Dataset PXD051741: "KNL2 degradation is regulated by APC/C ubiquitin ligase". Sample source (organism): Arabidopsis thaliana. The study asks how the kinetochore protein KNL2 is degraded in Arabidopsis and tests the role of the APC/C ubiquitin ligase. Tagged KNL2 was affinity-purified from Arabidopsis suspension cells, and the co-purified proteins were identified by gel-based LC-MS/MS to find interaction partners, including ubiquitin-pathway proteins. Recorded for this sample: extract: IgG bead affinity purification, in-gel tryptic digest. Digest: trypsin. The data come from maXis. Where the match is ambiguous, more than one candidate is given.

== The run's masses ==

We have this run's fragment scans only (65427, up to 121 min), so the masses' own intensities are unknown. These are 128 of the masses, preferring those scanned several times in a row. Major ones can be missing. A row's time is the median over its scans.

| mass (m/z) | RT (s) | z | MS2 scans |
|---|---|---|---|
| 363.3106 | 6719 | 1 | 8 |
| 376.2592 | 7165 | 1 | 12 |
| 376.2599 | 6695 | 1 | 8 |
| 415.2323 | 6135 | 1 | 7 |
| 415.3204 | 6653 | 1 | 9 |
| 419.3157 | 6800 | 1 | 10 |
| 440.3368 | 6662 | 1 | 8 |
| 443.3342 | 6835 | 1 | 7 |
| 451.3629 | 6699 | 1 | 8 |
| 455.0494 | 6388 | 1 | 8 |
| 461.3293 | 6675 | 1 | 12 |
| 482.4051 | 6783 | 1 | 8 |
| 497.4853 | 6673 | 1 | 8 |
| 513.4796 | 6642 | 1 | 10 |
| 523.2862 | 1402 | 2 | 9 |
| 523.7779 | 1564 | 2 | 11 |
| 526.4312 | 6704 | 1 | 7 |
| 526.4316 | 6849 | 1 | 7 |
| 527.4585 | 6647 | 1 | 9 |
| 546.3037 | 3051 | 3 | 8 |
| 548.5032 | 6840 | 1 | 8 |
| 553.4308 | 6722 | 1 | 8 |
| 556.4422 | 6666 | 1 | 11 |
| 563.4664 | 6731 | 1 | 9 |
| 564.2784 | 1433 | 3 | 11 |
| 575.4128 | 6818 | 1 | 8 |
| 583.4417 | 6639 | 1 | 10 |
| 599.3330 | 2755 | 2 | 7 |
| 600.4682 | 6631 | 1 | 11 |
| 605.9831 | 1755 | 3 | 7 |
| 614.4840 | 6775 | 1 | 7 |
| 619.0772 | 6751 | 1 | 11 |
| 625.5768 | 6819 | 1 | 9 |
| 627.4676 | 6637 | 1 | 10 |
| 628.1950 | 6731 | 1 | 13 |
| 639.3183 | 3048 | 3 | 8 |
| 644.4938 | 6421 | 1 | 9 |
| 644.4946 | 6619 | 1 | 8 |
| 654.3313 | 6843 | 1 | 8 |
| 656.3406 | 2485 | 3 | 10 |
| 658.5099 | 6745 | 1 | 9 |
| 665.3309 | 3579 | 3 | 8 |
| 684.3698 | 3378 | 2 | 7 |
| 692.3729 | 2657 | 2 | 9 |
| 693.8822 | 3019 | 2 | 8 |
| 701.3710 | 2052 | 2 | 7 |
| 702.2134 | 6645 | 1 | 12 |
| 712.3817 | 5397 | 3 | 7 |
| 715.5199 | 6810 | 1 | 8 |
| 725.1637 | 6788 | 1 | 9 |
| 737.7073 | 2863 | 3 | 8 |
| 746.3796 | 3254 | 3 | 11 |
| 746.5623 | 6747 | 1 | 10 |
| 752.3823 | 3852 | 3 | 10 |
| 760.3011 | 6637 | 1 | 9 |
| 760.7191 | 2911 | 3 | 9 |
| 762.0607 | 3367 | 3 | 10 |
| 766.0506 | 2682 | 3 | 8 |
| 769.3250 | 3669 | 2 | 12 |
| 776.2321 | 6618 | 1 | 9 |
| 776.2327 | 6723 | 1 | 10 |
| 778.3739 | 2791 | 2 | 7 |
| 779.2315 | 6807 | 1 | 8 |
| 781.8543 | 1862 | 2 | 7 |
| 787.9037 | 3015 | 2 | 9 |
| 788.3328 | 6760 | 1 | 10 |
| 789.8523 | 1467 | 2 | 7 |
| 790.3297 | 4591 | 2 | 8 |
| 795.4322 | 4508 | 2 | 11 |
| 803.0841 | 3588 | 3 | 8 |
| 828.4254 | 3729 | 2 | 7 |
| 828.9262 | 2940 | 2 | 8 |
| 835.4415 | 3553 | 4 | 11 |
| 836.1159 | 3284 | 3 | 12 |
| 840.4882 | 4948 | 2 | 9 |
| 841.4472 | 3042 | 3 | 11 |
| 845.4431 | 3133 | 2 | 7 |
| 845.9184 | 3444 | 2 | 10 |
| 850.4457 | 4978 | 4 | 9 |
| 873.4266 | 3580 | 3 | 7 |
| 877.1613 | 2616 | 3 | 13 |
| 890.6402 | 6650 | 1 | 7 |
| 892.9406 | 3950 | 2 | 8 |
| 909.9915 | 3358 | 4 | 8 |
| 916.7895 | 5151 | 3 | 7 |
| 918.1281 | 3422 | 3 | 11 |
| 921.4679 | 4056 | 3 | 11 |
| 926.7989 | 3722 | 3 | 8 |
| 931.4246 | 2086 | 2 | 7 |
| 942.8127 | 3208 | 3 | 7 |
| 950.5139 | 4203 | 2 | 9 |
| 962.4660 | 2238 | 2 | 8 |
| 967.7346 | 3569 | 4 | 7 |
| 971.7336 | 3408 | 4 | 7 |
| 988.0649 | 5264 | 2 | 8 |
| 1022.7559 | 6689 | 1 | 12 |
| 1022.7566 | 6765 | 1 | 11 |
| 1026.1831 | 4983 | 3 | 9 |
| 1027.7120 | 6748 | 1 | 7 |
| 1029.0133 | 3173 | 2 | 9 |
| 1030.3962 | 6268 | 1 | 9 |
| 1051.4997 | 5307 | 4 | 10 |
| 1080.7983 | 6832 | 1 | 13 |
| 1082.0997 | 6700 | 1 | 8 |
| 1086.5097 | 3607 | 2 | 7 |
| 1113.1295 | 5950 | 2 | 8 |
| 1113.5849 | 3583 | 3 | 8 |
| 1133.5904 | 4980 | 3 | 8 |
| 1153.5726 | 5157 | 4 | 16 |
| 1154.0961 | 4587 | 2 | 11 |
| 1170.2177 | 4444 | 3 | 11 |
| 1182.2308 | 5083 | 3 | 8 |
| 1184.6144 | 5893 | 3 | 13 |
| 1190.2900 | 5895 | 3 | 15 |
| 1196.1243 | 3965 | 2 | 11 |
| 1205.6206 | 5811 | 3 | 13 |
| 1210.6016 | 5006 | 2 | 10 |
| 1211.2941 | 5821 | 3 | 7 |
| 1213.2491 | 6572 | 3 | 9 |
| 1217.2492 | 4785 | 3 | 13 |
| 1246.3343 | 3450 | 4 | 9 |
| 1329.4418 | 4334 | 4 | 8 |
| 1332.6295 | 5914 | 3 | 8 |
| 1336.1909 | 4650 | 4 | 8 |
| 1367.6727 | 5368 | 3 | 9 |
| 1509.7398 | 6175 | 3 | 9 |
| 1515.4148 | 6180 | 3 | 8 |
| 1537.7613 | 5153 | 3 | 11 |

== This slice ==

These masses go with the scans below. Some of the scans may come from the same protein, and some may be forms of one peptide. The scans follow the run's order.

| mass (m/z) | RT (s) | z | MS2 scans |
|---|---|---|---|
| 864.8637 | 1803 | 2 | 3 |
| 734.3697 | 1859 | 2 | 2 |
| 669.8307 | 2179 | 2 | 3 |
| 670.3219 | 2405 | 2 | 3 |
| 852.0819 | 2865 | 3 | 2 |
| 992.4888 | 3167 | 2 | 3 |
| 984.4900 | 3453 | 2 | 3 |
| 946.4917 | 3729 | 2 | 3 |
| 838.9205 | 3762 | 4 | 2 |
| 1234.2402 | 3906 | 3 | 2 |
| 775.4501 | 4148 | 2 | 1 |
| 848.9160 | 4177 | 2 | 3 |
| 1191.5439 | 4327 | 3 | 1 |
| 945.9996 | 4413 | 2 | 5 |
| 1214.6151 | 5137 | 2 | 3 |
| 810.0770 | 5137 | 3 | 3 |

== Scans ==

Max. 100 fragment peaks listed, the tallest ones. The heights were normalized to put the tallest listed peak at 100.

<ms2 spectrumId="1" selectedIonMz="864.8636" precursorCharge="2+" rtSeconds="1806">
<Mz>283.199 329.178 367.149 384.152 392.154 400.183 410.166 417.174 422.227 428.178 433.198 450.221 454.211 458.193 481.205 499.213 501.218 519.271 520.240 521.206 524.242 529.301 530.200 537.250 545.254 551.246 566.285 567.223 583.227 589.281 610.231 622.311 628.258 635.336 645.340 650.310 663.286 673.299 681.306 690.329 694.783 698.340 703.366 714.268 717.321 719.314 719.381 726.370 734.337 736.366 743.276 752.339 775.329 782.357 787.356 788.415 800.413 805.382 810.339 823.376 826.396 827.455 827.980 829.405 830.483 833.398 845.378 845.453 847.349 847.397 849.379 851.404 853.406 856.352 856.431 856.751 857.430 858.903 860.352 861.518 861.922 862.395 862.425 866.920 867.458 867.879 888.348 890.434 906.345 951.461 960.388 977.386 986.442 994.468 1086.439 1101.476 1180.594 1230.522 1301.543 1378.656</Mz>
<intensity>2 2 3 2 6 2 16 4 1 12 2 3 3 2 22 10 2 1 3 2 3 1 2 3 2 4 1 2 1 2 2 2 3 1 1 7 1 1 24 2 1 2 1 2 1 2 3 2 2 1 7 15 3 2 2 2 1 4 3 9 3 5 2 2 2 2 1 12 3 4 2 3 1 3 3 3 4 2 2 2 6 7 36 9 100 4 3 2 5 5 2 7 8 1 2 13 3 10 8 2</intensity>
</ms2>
Match: [-17.0265]-QNTTAEDYAAGSSESSK (prob. 99%)
Fragment assignments: y4 (450.221), y5 (537.250), y7 (681.306), y8 (752.339), y9 (823.376), y10 (986.442), y11 (1101.476), y11²⁺ (551.246), y12 (1230.522), y13 (1301.543), b4 (428.178), b5 (499.213), b6 (628.258), b7 (743.276), b8 (906.345), b9 (977.386), y4-NH3 (433.198), y7-H2O (663.286), y8-H2O (734.337), y9-H2O (805.382), b4-H2O (410.166), b5-H2O (481.205), b8-H2O (888.348), a4 (400.183), precursor-NH3²⁺ (856.352)

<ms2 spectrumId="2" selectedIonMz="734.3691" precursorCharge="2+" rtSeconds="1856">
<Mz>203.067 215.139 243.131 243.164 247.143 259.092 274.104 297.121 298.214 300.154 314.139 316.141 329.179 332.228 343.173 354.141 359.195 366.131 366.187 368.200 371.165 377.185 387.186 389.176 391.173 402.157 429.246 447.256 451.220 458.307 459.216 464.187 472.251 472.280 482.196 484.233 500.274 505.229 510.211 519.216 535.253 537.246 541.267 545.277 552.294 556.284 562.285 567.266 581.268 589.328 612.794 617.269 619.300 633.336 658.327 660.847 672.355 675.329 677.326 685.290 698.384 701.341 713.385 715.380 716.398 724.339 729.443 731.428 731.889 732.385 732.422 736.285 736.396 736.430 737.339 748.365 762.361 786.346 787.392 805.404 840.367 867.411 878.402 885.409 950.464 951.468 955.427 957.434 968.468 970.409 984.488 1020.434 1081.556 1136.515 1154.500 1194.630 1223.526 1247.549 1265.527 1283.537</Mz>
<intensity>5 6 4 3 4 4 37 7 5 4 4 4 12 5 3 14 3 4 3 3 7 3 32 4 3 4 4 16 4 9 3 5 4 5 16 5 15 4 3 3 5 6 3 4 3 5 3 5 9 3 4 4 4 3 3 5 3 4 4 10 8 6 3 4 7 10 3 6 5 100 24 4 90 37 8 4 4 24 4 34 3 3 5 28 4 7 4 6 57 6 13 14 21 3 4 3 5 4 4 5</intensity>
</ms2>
Match: SDALLYGSVDN[+0.9840]GKK (prob. 99%)
Fragment assignments: y3 (332.228), y4 (447.256), y5 (562.285), y8 (805.404), y9 (968.468), y10 (1081.556), y11 (1194.630), y12²⁺ (633.336), b2 (203.067), b3 (274.104), b4 (387.186), b5 (500.274), b11 (1136.515), y4-H2O (429.246), y7-NH3²⁺ (366.187), y8-H2O (787.392), y9-H2O (950.464), a4 (359.195), a5 (472.280), ALL internal (298.214), DAL internal (300.154)

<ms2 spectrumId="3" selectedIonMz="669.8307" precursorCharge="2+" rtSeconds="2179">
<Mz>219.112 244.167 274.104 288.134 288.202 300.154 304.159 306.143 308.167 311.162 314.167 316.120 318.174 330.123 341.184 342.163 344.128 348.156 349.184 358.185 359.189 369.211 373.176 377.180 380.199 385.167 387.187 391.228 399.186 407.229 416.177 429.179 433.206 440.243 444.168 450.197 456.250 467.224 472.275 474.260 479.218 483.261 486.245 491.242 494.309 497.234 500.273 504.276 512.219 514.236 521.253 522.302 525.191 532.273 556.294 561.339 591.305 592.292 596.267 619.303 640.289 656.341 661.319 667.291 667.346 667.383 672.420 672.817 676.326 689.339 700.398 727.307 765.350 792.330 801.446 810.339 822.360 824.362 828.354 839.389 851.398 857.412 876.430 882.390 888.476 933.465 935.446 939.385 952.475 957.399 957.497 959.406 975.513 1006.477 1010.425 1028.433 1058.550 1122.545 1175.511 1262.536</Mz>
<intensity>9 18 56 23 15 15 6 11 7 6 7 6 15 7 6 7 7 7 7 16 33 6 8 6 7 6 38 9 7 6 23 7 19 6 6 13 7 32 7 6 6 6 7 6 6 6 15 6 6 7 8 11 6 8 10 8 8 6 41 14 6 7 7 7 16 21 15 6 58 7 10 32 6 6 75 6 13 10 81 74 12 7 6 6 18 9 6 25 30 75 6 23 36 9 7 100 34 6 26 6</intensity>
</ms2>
Compared with scan 2, the neutral mass is about 129.08 Da lighter. Recurring here: scan 2's b3, b4 and b5. Shifted by that mass: scan 2's y4 to 318.174 (y3 here), y5 to 433.206 (y4 here), y8 to 676.326 (y7 here), y9 to 839.389 (y8 here), y10 to 952.475 (y9 here).
Match: SDALLYGSVDNGK (prob. 99%)
Fragment assignments: y3 (318.174), y4 (433.206), y5 (532.273), y6 (619.303), y7 (676.326), y8 (839.389), y9 (952.475), b3 (274.104), b4 (387.187), b5 (500.273), y4-NH3 (416.177), y8-NH3 (822.360), y9-NH3 (935.446), b12-NH3 (1175.511), a5 (472.275), precursor-NH3²⁺ (661.319), DAL internal (300.154)

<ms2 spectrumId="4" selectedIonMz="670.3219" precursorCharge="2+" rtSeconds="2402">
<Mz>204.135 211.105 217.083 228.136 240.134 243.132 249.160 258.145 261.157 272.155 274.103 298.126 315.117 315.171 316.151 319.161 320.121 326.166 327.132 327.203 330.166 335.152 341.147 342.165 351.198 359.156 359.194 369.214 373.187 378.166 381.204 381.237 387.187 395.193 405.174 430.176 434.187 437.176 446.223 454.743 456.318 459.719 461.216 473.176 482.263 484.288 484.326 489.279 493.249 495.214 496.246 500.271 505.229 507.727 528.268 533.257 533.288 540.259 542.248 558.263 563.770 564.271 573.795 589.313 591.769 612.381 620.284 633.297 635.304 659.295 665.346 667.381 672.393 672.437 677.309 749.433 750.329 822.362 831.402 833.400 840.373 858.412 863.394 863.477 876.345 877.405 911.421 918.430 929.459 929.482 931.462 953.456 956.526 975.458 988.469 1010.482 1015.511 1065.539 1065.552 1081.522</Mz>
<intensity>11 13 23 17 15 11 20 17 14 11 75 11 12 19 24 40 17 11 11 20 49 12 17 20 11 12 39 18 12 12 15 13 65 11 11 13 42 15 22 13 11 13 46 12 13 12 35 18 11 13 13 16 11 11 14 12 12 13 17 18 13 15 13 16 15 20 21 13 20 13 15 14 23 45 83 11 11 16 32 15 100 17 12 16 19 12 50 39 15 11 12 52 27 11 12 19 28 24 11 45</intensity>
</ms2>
Relative to scan 3, this peptide measures about 0.98 Da heavier. Recurring here: that scan's b3, b4 and b5. Shifted by that mass: that scan's y3 to 319.161, y4 to 434.187, y5 to 533.257, y6 to 620.284, y7 to 677.309.
Match: SDALLYGSVDN[+0.9840]GK (prob. 98%)
Fragment assignments: y2 (204.135), y3 (319.161), y4 (434.187), y5 (533.257), y6 (620.284), y7 (677.309), y8 (840.373), y9 (953.456), b3 (274.103), b4 (387.187), b5 (500.271), y7-H2O (659.295), y8-H2O (822.362), b5-H2O (482.263), a4 (359.194), GSVD internal (359.156)

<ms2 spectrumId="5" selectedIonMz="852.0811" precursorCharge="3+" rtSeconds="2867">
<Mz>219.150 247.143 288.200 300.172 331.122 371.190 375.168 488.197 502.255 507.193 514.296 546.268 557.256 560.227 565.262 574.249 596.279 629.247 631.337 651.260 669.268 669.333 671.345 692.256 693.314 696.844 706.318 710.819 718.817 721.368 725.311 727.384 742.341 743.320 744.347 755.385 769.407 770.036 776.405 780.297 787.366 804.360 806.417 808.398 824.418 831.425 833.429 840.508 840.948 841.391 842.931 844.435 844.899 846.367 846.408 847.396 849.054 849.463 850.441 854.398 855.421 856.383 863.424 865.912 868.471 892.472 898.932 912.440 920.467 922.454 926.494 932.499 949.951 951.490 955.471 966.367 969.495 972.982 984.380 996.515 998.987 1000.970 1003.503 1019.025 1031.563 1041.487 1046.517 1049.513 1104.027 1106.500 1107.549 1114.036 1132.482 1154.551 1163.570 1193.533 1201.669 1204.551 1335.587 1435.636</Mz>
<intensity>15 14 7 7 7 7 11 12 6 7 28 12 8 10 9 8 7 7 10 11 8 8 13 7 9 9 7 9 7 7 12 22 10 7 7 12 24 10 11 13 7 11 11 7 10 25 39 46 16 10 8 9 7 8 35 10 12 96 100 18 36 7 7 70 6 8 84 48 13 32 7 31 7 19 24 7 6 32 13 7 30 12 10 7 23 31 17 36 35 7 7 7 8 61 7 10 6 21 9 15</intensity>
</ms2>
Match: VFTDFTLGGNQEEIAADEENVKK (prob. 90%)
Fragment assignments: y9 (1003.503), y9²⁺ (502.255), y16²⁺ (865.912), y17²⁺ (922.454), y18²⁺ (972.982), y19²⁺ (1046.517), y20²⁺ (1104.027), y21²⁺ (1154.551), y21³⁺ (770.036), b2 (247.143), b7 (824.418), b22²⁺ (1204.551), b7-H2O (806.417), b8-H2O (863.424), a2 (219.150), precursor-NH3³⁺ (846.408), IAAD internal (371.190)

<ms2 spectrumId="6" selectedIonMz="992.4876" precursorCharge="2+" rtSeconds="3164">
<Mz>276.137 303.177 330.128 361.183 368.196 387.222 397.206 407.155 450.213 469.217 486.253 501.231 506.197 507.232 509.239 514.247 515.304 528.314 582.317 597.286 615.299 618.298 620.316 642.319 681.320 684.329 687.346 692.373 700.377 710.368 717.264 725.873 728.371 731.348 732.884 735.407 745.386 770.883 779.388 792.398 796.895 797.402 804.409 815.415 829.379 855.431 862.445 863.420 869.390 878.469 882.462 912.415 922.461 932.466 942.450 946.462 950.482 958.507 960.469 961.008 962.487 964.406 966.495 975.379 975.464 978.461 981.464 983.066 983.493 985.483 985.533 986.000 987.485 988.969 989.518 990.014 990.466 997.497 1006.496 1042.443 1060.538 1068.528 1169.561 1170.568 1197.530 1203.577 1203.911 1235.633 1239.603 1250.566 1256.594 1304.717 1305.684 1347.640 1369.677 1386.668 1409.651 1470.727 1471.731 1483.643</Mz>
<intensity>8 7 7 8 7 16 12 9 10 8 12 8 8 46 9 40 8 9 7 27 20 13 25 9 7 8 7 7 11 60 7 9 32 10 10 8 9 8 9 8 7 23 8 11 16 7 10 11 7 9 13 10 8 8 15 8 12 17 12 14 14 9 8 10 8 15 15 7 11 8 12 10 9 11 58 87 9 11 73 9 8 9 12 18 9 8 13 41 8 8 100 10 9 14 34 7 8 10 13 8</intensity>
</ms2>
Match: AEEALTISYGSELIGM[+15.9949]QR (prob. 99%)
Fragment assignments: y2 (303.177), y3 (450.213), y4 (507.232), y5 (620.316), y7 (862.445), y9 (1006.496), y10 (1169.561), y11 (1256.594), y12 (1369.677), y13 (1470.727), y14²⁺ (792.398), b3 (330.128), b5 (514.247), b6 (615.299), b7 (728.371), b8 (815.415), b9 (978.461), y12-CH4SO (1305.684), b6-H2O (597.286), b7-H2O (710.368), b8-H2O (797.402), b9-H2O (960.469), a5 (486.253), a9 (950.482), precursor-H2O²⁺ (983.493), y13 M+1 (1471.731)

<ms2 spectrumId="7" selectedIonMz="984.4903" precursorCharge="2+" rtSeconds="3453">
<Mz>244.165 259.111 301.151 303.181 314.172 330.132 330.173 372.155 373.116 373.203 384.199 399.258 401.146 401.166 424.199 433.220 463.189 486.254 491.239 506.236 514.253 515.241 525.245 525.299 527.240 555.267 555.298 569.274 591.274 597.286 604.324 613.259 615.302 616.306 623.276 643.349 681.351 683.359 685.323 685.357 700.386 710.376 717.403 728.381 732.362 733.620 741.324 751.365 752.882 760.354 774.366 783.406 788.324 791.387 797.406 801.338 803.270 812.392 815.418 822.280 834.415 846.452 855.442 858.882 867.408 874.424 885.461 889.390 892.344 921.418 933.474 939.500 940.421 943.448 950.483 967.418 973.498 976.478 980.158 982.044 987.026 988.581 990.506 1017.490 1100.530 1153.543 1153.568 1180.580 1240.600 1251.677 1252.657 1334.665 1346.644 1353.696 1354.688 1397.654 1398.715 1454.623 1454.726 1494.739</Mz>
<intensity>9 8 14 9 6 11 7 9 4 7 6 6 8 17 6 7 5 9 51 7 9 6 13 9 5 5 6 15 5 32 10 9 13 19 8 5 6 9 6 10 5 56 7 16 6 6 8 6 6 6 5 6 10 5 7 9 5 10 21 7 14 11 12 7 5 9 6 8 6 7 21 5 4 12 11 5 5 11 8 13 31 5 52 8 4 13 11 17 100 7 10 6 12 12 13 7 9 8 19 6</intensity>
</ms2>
Compared with scan 6, the neutral mass is about 15.99 Da lighter. The peaks in common include scan 6's b3, b5, b6, b7, b8 and y2. Shifted by that mass: that scan's y4 to 491.239, y5 to 604.324, y7 to 846.452, y9 to 990.506, y10 to 1153.568.
Match: AEEALTISYGSELIGMQR (prob. 99%)
Fragment assignments: y2 (303.181), y4 (491.239), y5 (604.324), y6 (717.403), y7 (846.452), y8 (933.474), y9 (990.506), y10 (1153.568), y11 (1240.600), y12 (1353.696), y13 (1454.726), b3 (330.132), b4 (401.166), b5 (514.253), b6 (615.302), b7 (728.381), b8 (815.418), y6-NH3 (700.386), b6-H2O (597.286), b7-H2O (710.376), b8-H2O (797.406), b10-H2O (1017.490), b13-H2O (1346.644), a5 (486.254), EAL internal (314.172), ALTI internal (399.258), y12 M+1 (1354.688)

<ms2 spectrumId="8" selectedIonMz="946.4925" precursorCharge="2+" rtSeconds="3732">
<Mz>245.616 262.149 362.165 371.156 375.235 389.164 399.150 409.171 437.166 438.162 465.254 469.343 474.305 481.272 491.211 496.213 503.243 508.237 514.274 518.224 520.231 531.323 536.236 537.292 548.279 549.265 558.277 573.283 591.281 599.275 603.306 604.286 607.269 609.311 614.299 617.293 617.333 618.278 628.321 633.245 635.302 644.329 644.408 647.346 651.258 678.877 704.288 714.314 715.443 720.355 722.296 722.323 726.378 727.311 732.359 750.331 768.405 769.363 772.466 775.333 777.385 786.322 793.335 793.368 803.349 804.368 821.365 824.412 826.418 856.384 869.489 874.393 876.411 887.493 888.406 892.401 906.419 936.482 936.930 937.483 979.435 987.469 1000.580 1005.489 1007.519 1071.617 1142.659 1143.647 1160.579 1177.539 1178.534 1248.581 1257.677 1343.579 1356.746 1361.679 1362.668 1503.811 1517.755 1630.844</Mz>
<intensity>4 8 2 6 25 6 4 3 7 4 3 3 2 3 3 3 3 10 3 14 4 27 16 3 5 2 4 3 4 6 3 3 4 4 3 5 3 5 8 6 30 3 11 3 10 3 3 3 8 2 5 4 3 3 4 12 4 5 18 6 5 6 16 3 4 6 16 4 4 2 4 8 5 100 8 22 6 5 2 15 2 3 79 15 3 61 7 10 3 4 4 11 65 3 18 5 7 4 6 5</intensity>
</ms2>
Match: VSSDFVDAALN[+0.9840]GAIGVISR (prob. 99%)
Fragment assignments: y2 (262.149), y3 (375.235), y4 (474.305), y5 (531.323), y6 (644.408), y7 (715.443), y8 (772.466), y9 (887.493), y10 (1000.580), y11 (1071.617), y12 (1142.659), y13 (1257.677), y14 (1356.746), y14²⁺ (678.877), y15 (1503.811), b4 (389.164), b5 (536.236), b6 (635.302), b7 (750.331), b8 (821.365), b9 (892.401), b10 (1005.489), b12 (1177.539), b13 (1248.581), b16 (1517.755), b17 (1630.844), y9-H2O (869.489), b4-H2O (371.156), b5-H2O (518.224), b6-H2O (617.293), b8-H2O (803.349), b9-H2O (874.393), b10-H2O (987.469), a5 (508.237), a8 (793.368), precursor-H2O²⁺ (937.483), SSDF internal (437.166), b12 M+1 (1178.534)

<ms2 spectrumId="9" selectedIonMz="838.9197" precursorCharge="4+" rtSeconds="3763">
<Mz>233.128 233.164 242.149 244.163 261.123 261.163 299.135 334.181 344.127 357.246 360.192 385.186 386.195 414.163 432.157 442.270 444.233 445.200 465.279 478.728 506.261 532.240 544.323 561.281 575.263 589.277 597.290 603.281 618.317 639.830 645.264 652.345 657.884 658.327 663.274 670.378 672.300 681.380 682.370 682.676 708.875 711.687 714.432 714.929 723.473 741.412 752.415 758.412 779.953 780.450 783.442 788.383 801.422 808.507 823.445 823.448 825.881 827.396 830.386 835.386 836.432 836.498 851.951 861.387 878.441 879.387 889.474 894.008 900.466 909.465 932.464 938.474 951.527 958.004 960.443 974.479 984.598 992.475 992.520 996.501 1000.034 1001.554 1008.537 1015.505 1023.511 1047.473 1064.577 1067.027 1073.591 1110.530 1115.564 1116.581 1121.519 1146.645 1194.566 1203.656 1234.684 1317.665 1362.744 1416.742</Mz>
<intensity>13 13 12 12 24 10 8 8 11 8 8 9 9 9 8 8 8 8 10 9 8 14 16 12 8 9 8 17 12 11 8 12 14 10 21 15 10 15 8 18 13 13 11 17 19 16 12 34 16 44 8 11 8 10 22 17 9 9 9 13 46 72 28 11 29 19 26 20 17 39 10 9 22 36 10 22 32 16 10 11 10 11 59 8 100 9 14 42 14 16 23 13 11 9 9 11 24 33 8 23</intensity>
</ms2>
Match: FIEDLC[+57.0215]TLEVSPMDGQTLTEALHAHGVNVR (prob. 90%)
Fragment assignments: y5 (544.323), y6 (681.380), y7 (752.415), y8 (889.474), y10 (1073.591), y12²⁺ (652.345), y15²⁺ (823.445), y16²⁺ (851.951), y17²⁺ (909.465), y19²⁺ (1023.511), y19³⁺ (682.676), y20²⁺ (1067.027), y20³⁺ (711.687), b2 (261.163), b5 (618.317), b7 (879.387), b8 (992.475), b9 (1121.519), y17-H2O²⁺ (900.466), b7-H2O (861.387), a2 (233.164), PMD internal (344.127), MDGQ internal (432.157)

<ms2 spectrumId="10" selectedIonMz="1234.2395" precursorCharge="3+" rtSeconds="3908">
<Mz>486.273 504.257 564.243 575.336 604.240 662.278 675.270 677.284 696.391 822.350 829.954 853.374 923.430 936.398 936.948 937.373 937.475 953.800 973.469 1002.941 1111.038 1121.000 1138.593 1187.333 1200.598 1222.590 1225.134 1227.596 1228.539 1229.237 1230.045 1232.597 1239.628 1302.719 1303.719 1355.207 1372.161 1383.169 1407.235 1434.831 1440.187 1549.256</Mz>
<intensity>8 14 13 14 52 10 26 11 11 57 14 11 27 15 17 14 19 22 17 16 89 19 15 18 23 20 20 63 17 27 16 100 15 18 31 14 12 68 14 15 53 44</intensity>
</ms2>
Match: SC[+57.0215]DQIAFNPNVFTDFTLGGNQEEIAADEENVKK (prob. 60%); else other (prob. 40%)
Fragment assignments: y25²⁺ (1383.169), y26²⁺ (1440.187), y28²⁺ (1549.256), b5 (604.240), b6 (675.270), b7 (822.350), b8 (936.398), b11-H2O (1228.539)

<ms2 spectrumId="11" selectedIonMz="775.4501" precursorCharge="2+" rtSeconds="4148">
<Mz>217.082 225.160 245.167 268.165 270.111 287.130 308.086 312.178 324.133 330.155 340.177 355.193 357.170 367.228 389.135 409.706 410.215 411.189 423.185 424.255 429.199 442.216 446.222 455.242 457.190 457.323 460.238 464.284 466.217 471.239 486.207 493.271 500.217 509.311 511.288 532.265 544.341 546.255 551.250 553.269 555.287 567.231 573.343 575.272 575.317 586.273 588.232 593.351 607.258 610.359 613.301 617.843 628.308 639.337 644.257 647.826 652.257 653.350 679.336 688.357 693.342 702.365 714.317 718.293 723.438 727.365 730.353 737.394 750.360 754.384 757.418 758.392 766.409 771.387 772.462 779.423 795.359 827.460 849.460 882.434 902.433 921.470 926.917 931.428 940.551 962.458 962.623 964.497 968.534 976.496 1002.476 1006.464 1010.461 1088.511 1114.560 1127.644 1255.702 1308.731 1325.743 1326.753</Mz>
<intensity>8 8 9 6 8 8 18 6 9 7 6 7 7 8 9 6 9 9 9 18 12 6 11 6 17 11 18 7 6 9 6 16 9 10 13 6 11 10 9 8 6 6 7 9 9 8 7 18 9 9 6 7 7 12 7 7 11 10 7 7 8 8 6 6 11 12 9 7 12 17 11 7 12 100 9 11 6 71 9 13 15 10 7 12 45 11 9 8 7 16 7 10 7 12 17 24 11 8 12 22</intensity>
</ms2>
Match: [+26.0157]-VVAQSVLPGILQGDK (prob. 35%); else other (prob. 65%)
Fragment assignments: y8 (827.460), y9 (940.551), y13 (1325.743), b2 (225.160), b4 (424.255), b5 (511.288), b6 (610.359), b7 (723.438), y13-NH3 (1308.731), b5-H2O (493.271)

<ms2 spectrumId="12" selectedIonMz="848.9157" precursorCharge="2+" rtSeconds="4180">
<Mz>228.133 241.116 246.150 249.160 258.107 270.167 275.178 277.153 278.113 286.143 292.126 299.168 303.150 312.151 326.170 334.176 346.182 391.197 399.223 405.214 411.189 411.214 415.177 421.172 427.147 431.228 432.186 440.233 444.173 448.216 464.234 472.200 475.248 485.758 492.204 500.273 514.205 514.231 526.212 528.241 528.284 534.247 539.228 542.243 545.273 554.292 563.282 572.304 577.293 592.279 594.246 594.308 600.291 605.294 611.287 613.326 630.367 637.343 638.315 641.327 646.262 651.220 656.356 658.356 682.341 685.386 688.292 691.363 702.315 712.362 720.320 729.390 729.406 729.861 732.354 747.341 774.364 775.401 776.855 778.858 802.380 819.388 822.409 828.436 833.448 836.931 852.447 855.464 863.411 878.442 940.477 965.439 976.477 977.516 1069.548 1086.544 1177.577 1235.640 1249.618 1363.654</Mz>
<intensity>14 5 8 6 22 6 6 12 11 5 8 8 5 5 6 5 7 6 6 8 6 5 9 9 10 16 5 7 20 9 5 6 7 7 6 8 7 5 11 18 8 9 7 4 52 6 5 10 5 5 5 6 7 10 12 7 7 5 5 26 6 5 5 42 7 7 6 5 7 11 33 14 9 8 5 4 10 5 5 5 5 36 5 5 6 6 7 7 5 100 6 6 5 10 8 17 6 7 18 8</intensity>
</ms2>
Match: LYQEADVPGLYNLAM (prob. 99%)
Fragment assignments: y3 (334.176), y4 (448.216), y5 (611.287), y8 (878.442), y9 (977.516), b2 (277.153), b3 (405.214), b4 (534.247), b5 (605.294), b6 (720.320), b7 (819.388), b10 (1086.544), b11 (1249.618), b12 (1363.654), b6-H2O (702.315), a2 (249.160), LYN internal (391.197), YQE internal (421.172), PGLY internal (431.228), QEAD internal (444.173), PGLYN internal (545.273), PGLYNL internal (658.356)

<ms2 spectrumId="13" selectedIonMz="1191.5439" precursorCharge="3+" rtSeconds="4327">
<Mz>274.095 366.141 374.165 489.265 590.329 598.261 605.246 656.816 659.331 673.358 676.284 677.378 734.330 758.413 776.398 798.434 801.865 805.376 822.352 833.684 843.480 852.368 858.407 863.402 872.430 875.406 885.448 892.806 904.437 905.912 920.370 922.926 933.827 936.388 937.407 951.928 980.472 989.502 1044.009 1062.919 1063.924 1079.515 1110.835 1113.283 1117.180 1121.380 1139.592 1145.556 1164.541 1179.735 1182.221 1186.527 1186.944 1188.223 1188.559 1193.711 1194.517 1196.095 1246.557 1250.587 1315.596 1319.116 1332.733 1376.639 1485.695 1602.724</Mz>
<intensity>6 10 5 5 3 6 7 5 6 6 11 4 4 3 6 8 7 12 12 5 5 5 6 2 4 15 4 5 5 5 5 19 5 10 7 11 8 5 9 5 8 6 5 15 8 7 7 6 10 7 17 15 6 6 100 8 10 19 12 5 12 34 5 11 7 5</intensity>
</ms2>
Match: SC[+57.0215]DQIAFNPNVFTDFTLGGNQEEIAADEENVK (prob. 60%); else other (prob. 40%)
Fragment assignments: y4 (489.265), y8 (875.406), y15 (1602.724), y15²⁺ (801.865), y16²⁺ (858.407), y24²⁺ (1319.116), b7 (822.352), b8 (936.388), b11 (1246.557)

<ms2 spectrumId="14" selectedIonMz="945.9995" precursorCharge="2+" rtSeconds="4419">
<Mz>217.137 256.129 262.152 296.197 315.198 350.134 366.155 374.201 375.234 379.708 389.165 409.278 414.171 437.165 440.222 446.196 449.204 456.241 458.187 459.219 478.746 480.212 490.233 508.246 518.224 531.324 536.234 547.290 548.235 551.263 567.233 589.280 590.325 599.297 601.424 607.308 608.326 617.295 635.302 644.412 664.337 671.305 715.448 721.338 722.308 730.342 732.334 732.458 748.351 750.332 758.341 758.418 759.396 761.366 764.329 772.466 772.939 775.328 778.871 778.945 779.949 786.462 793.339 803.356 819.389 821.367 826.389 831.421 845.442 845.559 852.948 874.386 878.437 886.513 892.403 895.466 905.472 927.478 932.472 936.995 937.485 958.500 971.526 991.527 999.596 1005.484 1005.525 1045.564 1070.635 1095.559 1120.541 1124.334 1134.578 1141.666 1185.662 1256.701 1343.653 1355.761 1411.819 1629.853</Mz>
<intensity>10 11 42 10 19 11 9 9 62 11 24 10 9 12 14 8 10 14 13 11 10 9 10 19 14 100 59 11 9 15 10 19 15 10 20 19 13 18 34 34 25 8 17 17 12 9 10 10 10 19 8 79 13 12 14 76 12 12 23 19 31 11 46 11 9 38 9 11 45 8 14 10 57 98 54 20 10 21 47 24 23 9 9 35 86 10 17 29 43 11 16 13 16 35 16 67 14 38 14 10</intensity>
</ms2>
Relative to scan 8, the neutral mass is about 0.99 Da lighter. Recurring here: scan 8's b9, b10, y2, y3, y5, y6, y7 and y8. Moved by the same mass: that scan's b17 to 1629.853, y9 to 886.513, y10 to 999.596, y11 to 1070.635, y12 to 1141.666.
Match: VSSDFVDAALNGAIGVISR (prob. 99%)
Fragment assignments: y2 (262.152), y3 (375.234), y5 (531.324), y6 (644.412), y7 (715.448), y8 (772.466), y9 (886.513), y10 (999.596), y11 (1070.635), y12 (1141.666), y13 (1256.701), y14 (1355.761), y17²⁺ (852.948), b4 (389.165), b5 (536.234), b6 (635.302), b7 (750.332), b8 (821.367), b9 (892.403), b10 (1005.484), b17 (1629.853), b3-H2O (256.129), b5-H2O (518.224), b6-H2O (617.295), b8-H2O (803.356), b9-H2O (874.386), b14-NH3 (1343.653), a6 (607.308), precursor-H2O²⁺ (936.995), precursor-NH3²⁺ (937.485), SDF internal (350.134), SSDF internal (437.165), SDFV internal (449.204)

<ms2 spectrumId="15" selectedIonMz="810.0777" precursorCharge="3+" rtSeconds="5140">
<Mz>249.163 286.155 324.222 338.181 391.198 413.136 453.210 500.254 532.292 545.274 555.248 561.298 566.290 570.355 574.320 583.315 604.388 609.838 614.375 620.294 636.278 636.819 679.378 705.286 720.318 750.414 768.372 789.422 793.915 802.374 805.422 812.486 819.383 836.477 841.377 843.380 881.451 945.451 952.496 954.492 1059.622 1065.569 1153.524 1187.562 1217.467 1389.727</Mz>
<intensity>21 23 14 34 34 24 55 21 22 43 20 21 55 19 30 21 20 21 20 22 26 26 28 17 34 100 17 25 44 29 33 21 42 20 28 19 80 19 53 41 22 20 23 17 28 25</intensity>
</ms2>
Against scan 12, this peptide measures about 731.39 Da heavier. The peaks in common include scan 12's b6 and b7. Moved by the same mass: scan 12's y3 to 1065.569 (y9 here).
Match: LYQEADVPGLYNLAMAIIDYR (prob. 99%)
Fragment assignments: y2 (338.181), y3 (453.210), y4 (566.290), y5 (679.378), y6 (750.414), y7 (881.451), y8 (952.496), y9 (1065.569), y14²⁺ (805.422), b6 (720.318), b7 (819.383), a2 (249.163), LYN internal (391.198), PGLYN internal (545.274)

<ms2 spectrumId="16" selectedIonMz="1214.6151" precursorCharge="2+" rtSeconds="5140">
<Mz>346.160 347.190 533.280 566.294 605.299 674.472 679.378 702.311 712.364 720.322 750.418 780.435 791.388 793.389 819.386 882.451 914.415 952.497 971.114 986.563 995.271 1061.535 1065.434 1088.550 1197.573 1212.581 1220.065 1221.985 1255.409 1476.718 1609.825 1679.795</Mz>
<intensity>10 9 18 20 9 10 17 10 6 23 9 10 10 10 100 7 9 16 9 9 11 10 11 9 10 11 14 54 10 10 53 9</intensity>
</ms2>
The same neutral mass as scan 15, in a different charge state and at about the same time. Recurring here: scan 15's b6, b7, y4, y5, y6 and y8.
Match: LYQEADVPGLYNLAMAIIDYR (prob. 90%)
Fragment assignments: y4 (566.294), y5 (679.378), y6 (750.418), y8 (952.497), y14 (1609.825), b5 (605.299), b6 (720.322), b7 (819.386), b13 (1476.718), b6-H2O (702.311)

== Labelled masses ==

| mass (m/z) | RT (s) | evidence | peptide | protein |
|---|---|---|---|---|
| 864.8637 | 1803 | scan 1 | [-17.0265]-QNTTAEDYAAGSSESSK | FMT |
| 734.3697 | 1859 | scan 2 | SDALLYGSVDN[+0.9840]GKK | FMT |
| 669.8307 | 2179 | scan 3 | SDALLYGSVDNGK | FMT |
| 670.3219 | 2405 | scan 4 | SDALLYGSVDN[+0.9840]GK | FMT |
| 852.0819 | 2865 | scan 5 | VFTDFTLGGNQEEIAADEENVKK | FMT |
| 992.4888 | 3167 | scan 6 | AEEALTISYGSELIGM[+15.9949]QR | FMT |
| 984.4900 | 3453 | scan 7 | AEEALTISYGSELIGMQR | FMT |
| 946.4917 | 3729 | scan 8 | VSSDFVDAALN[+0.9840]GAIGVISR | FMT |
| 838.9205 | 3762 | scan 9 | FIEDLC[+57.0215]TLEVSPMDGQTLTEALHAHGVNVR | FMT |
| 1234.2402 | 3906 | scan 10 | SC[+57.0215]DQIAFNPNVFTDFTLGGNQEEIAADEENVKK (uncertain) | FMT, if the peptide is right |
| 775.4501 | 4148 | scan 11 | [+26.0157]-VVAQSVLPGILQGDK (only a guess) | FMT, if the peptide is right |
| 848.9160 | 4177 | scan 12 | LYQEADVPGLYNLAM | FMT |
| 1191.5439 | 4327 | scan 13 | SC[+57.0215]DQIAFNPNVFTDFTLGGNQEEIAADEENVK (uncertain) | FMT, if the peptide is right |
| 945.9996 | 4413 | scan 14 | VSSDFVDAALNGAIGVISR | FMT |
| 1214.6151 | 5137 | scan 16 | LYQEADVPGLYNLAMAIIDYR | FMT |
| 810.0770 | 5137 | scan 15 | LYQEADVPGLYNLAMAIIDYR | FMT |

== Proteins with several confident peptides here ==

- Scans 1, 2, 3, 4, 5, 6, 7, 8, 9, 12, 14, 15 and 16: 9 peptides of Clustered mitochondria protein (FMT, F4J5S1). These scans cover residues 393-410, 440-458, 551-571, 590-603, 743-759, 770-792 and 805-834 of its 1407 residues. Scans 10, 11 and 13 may belong here too.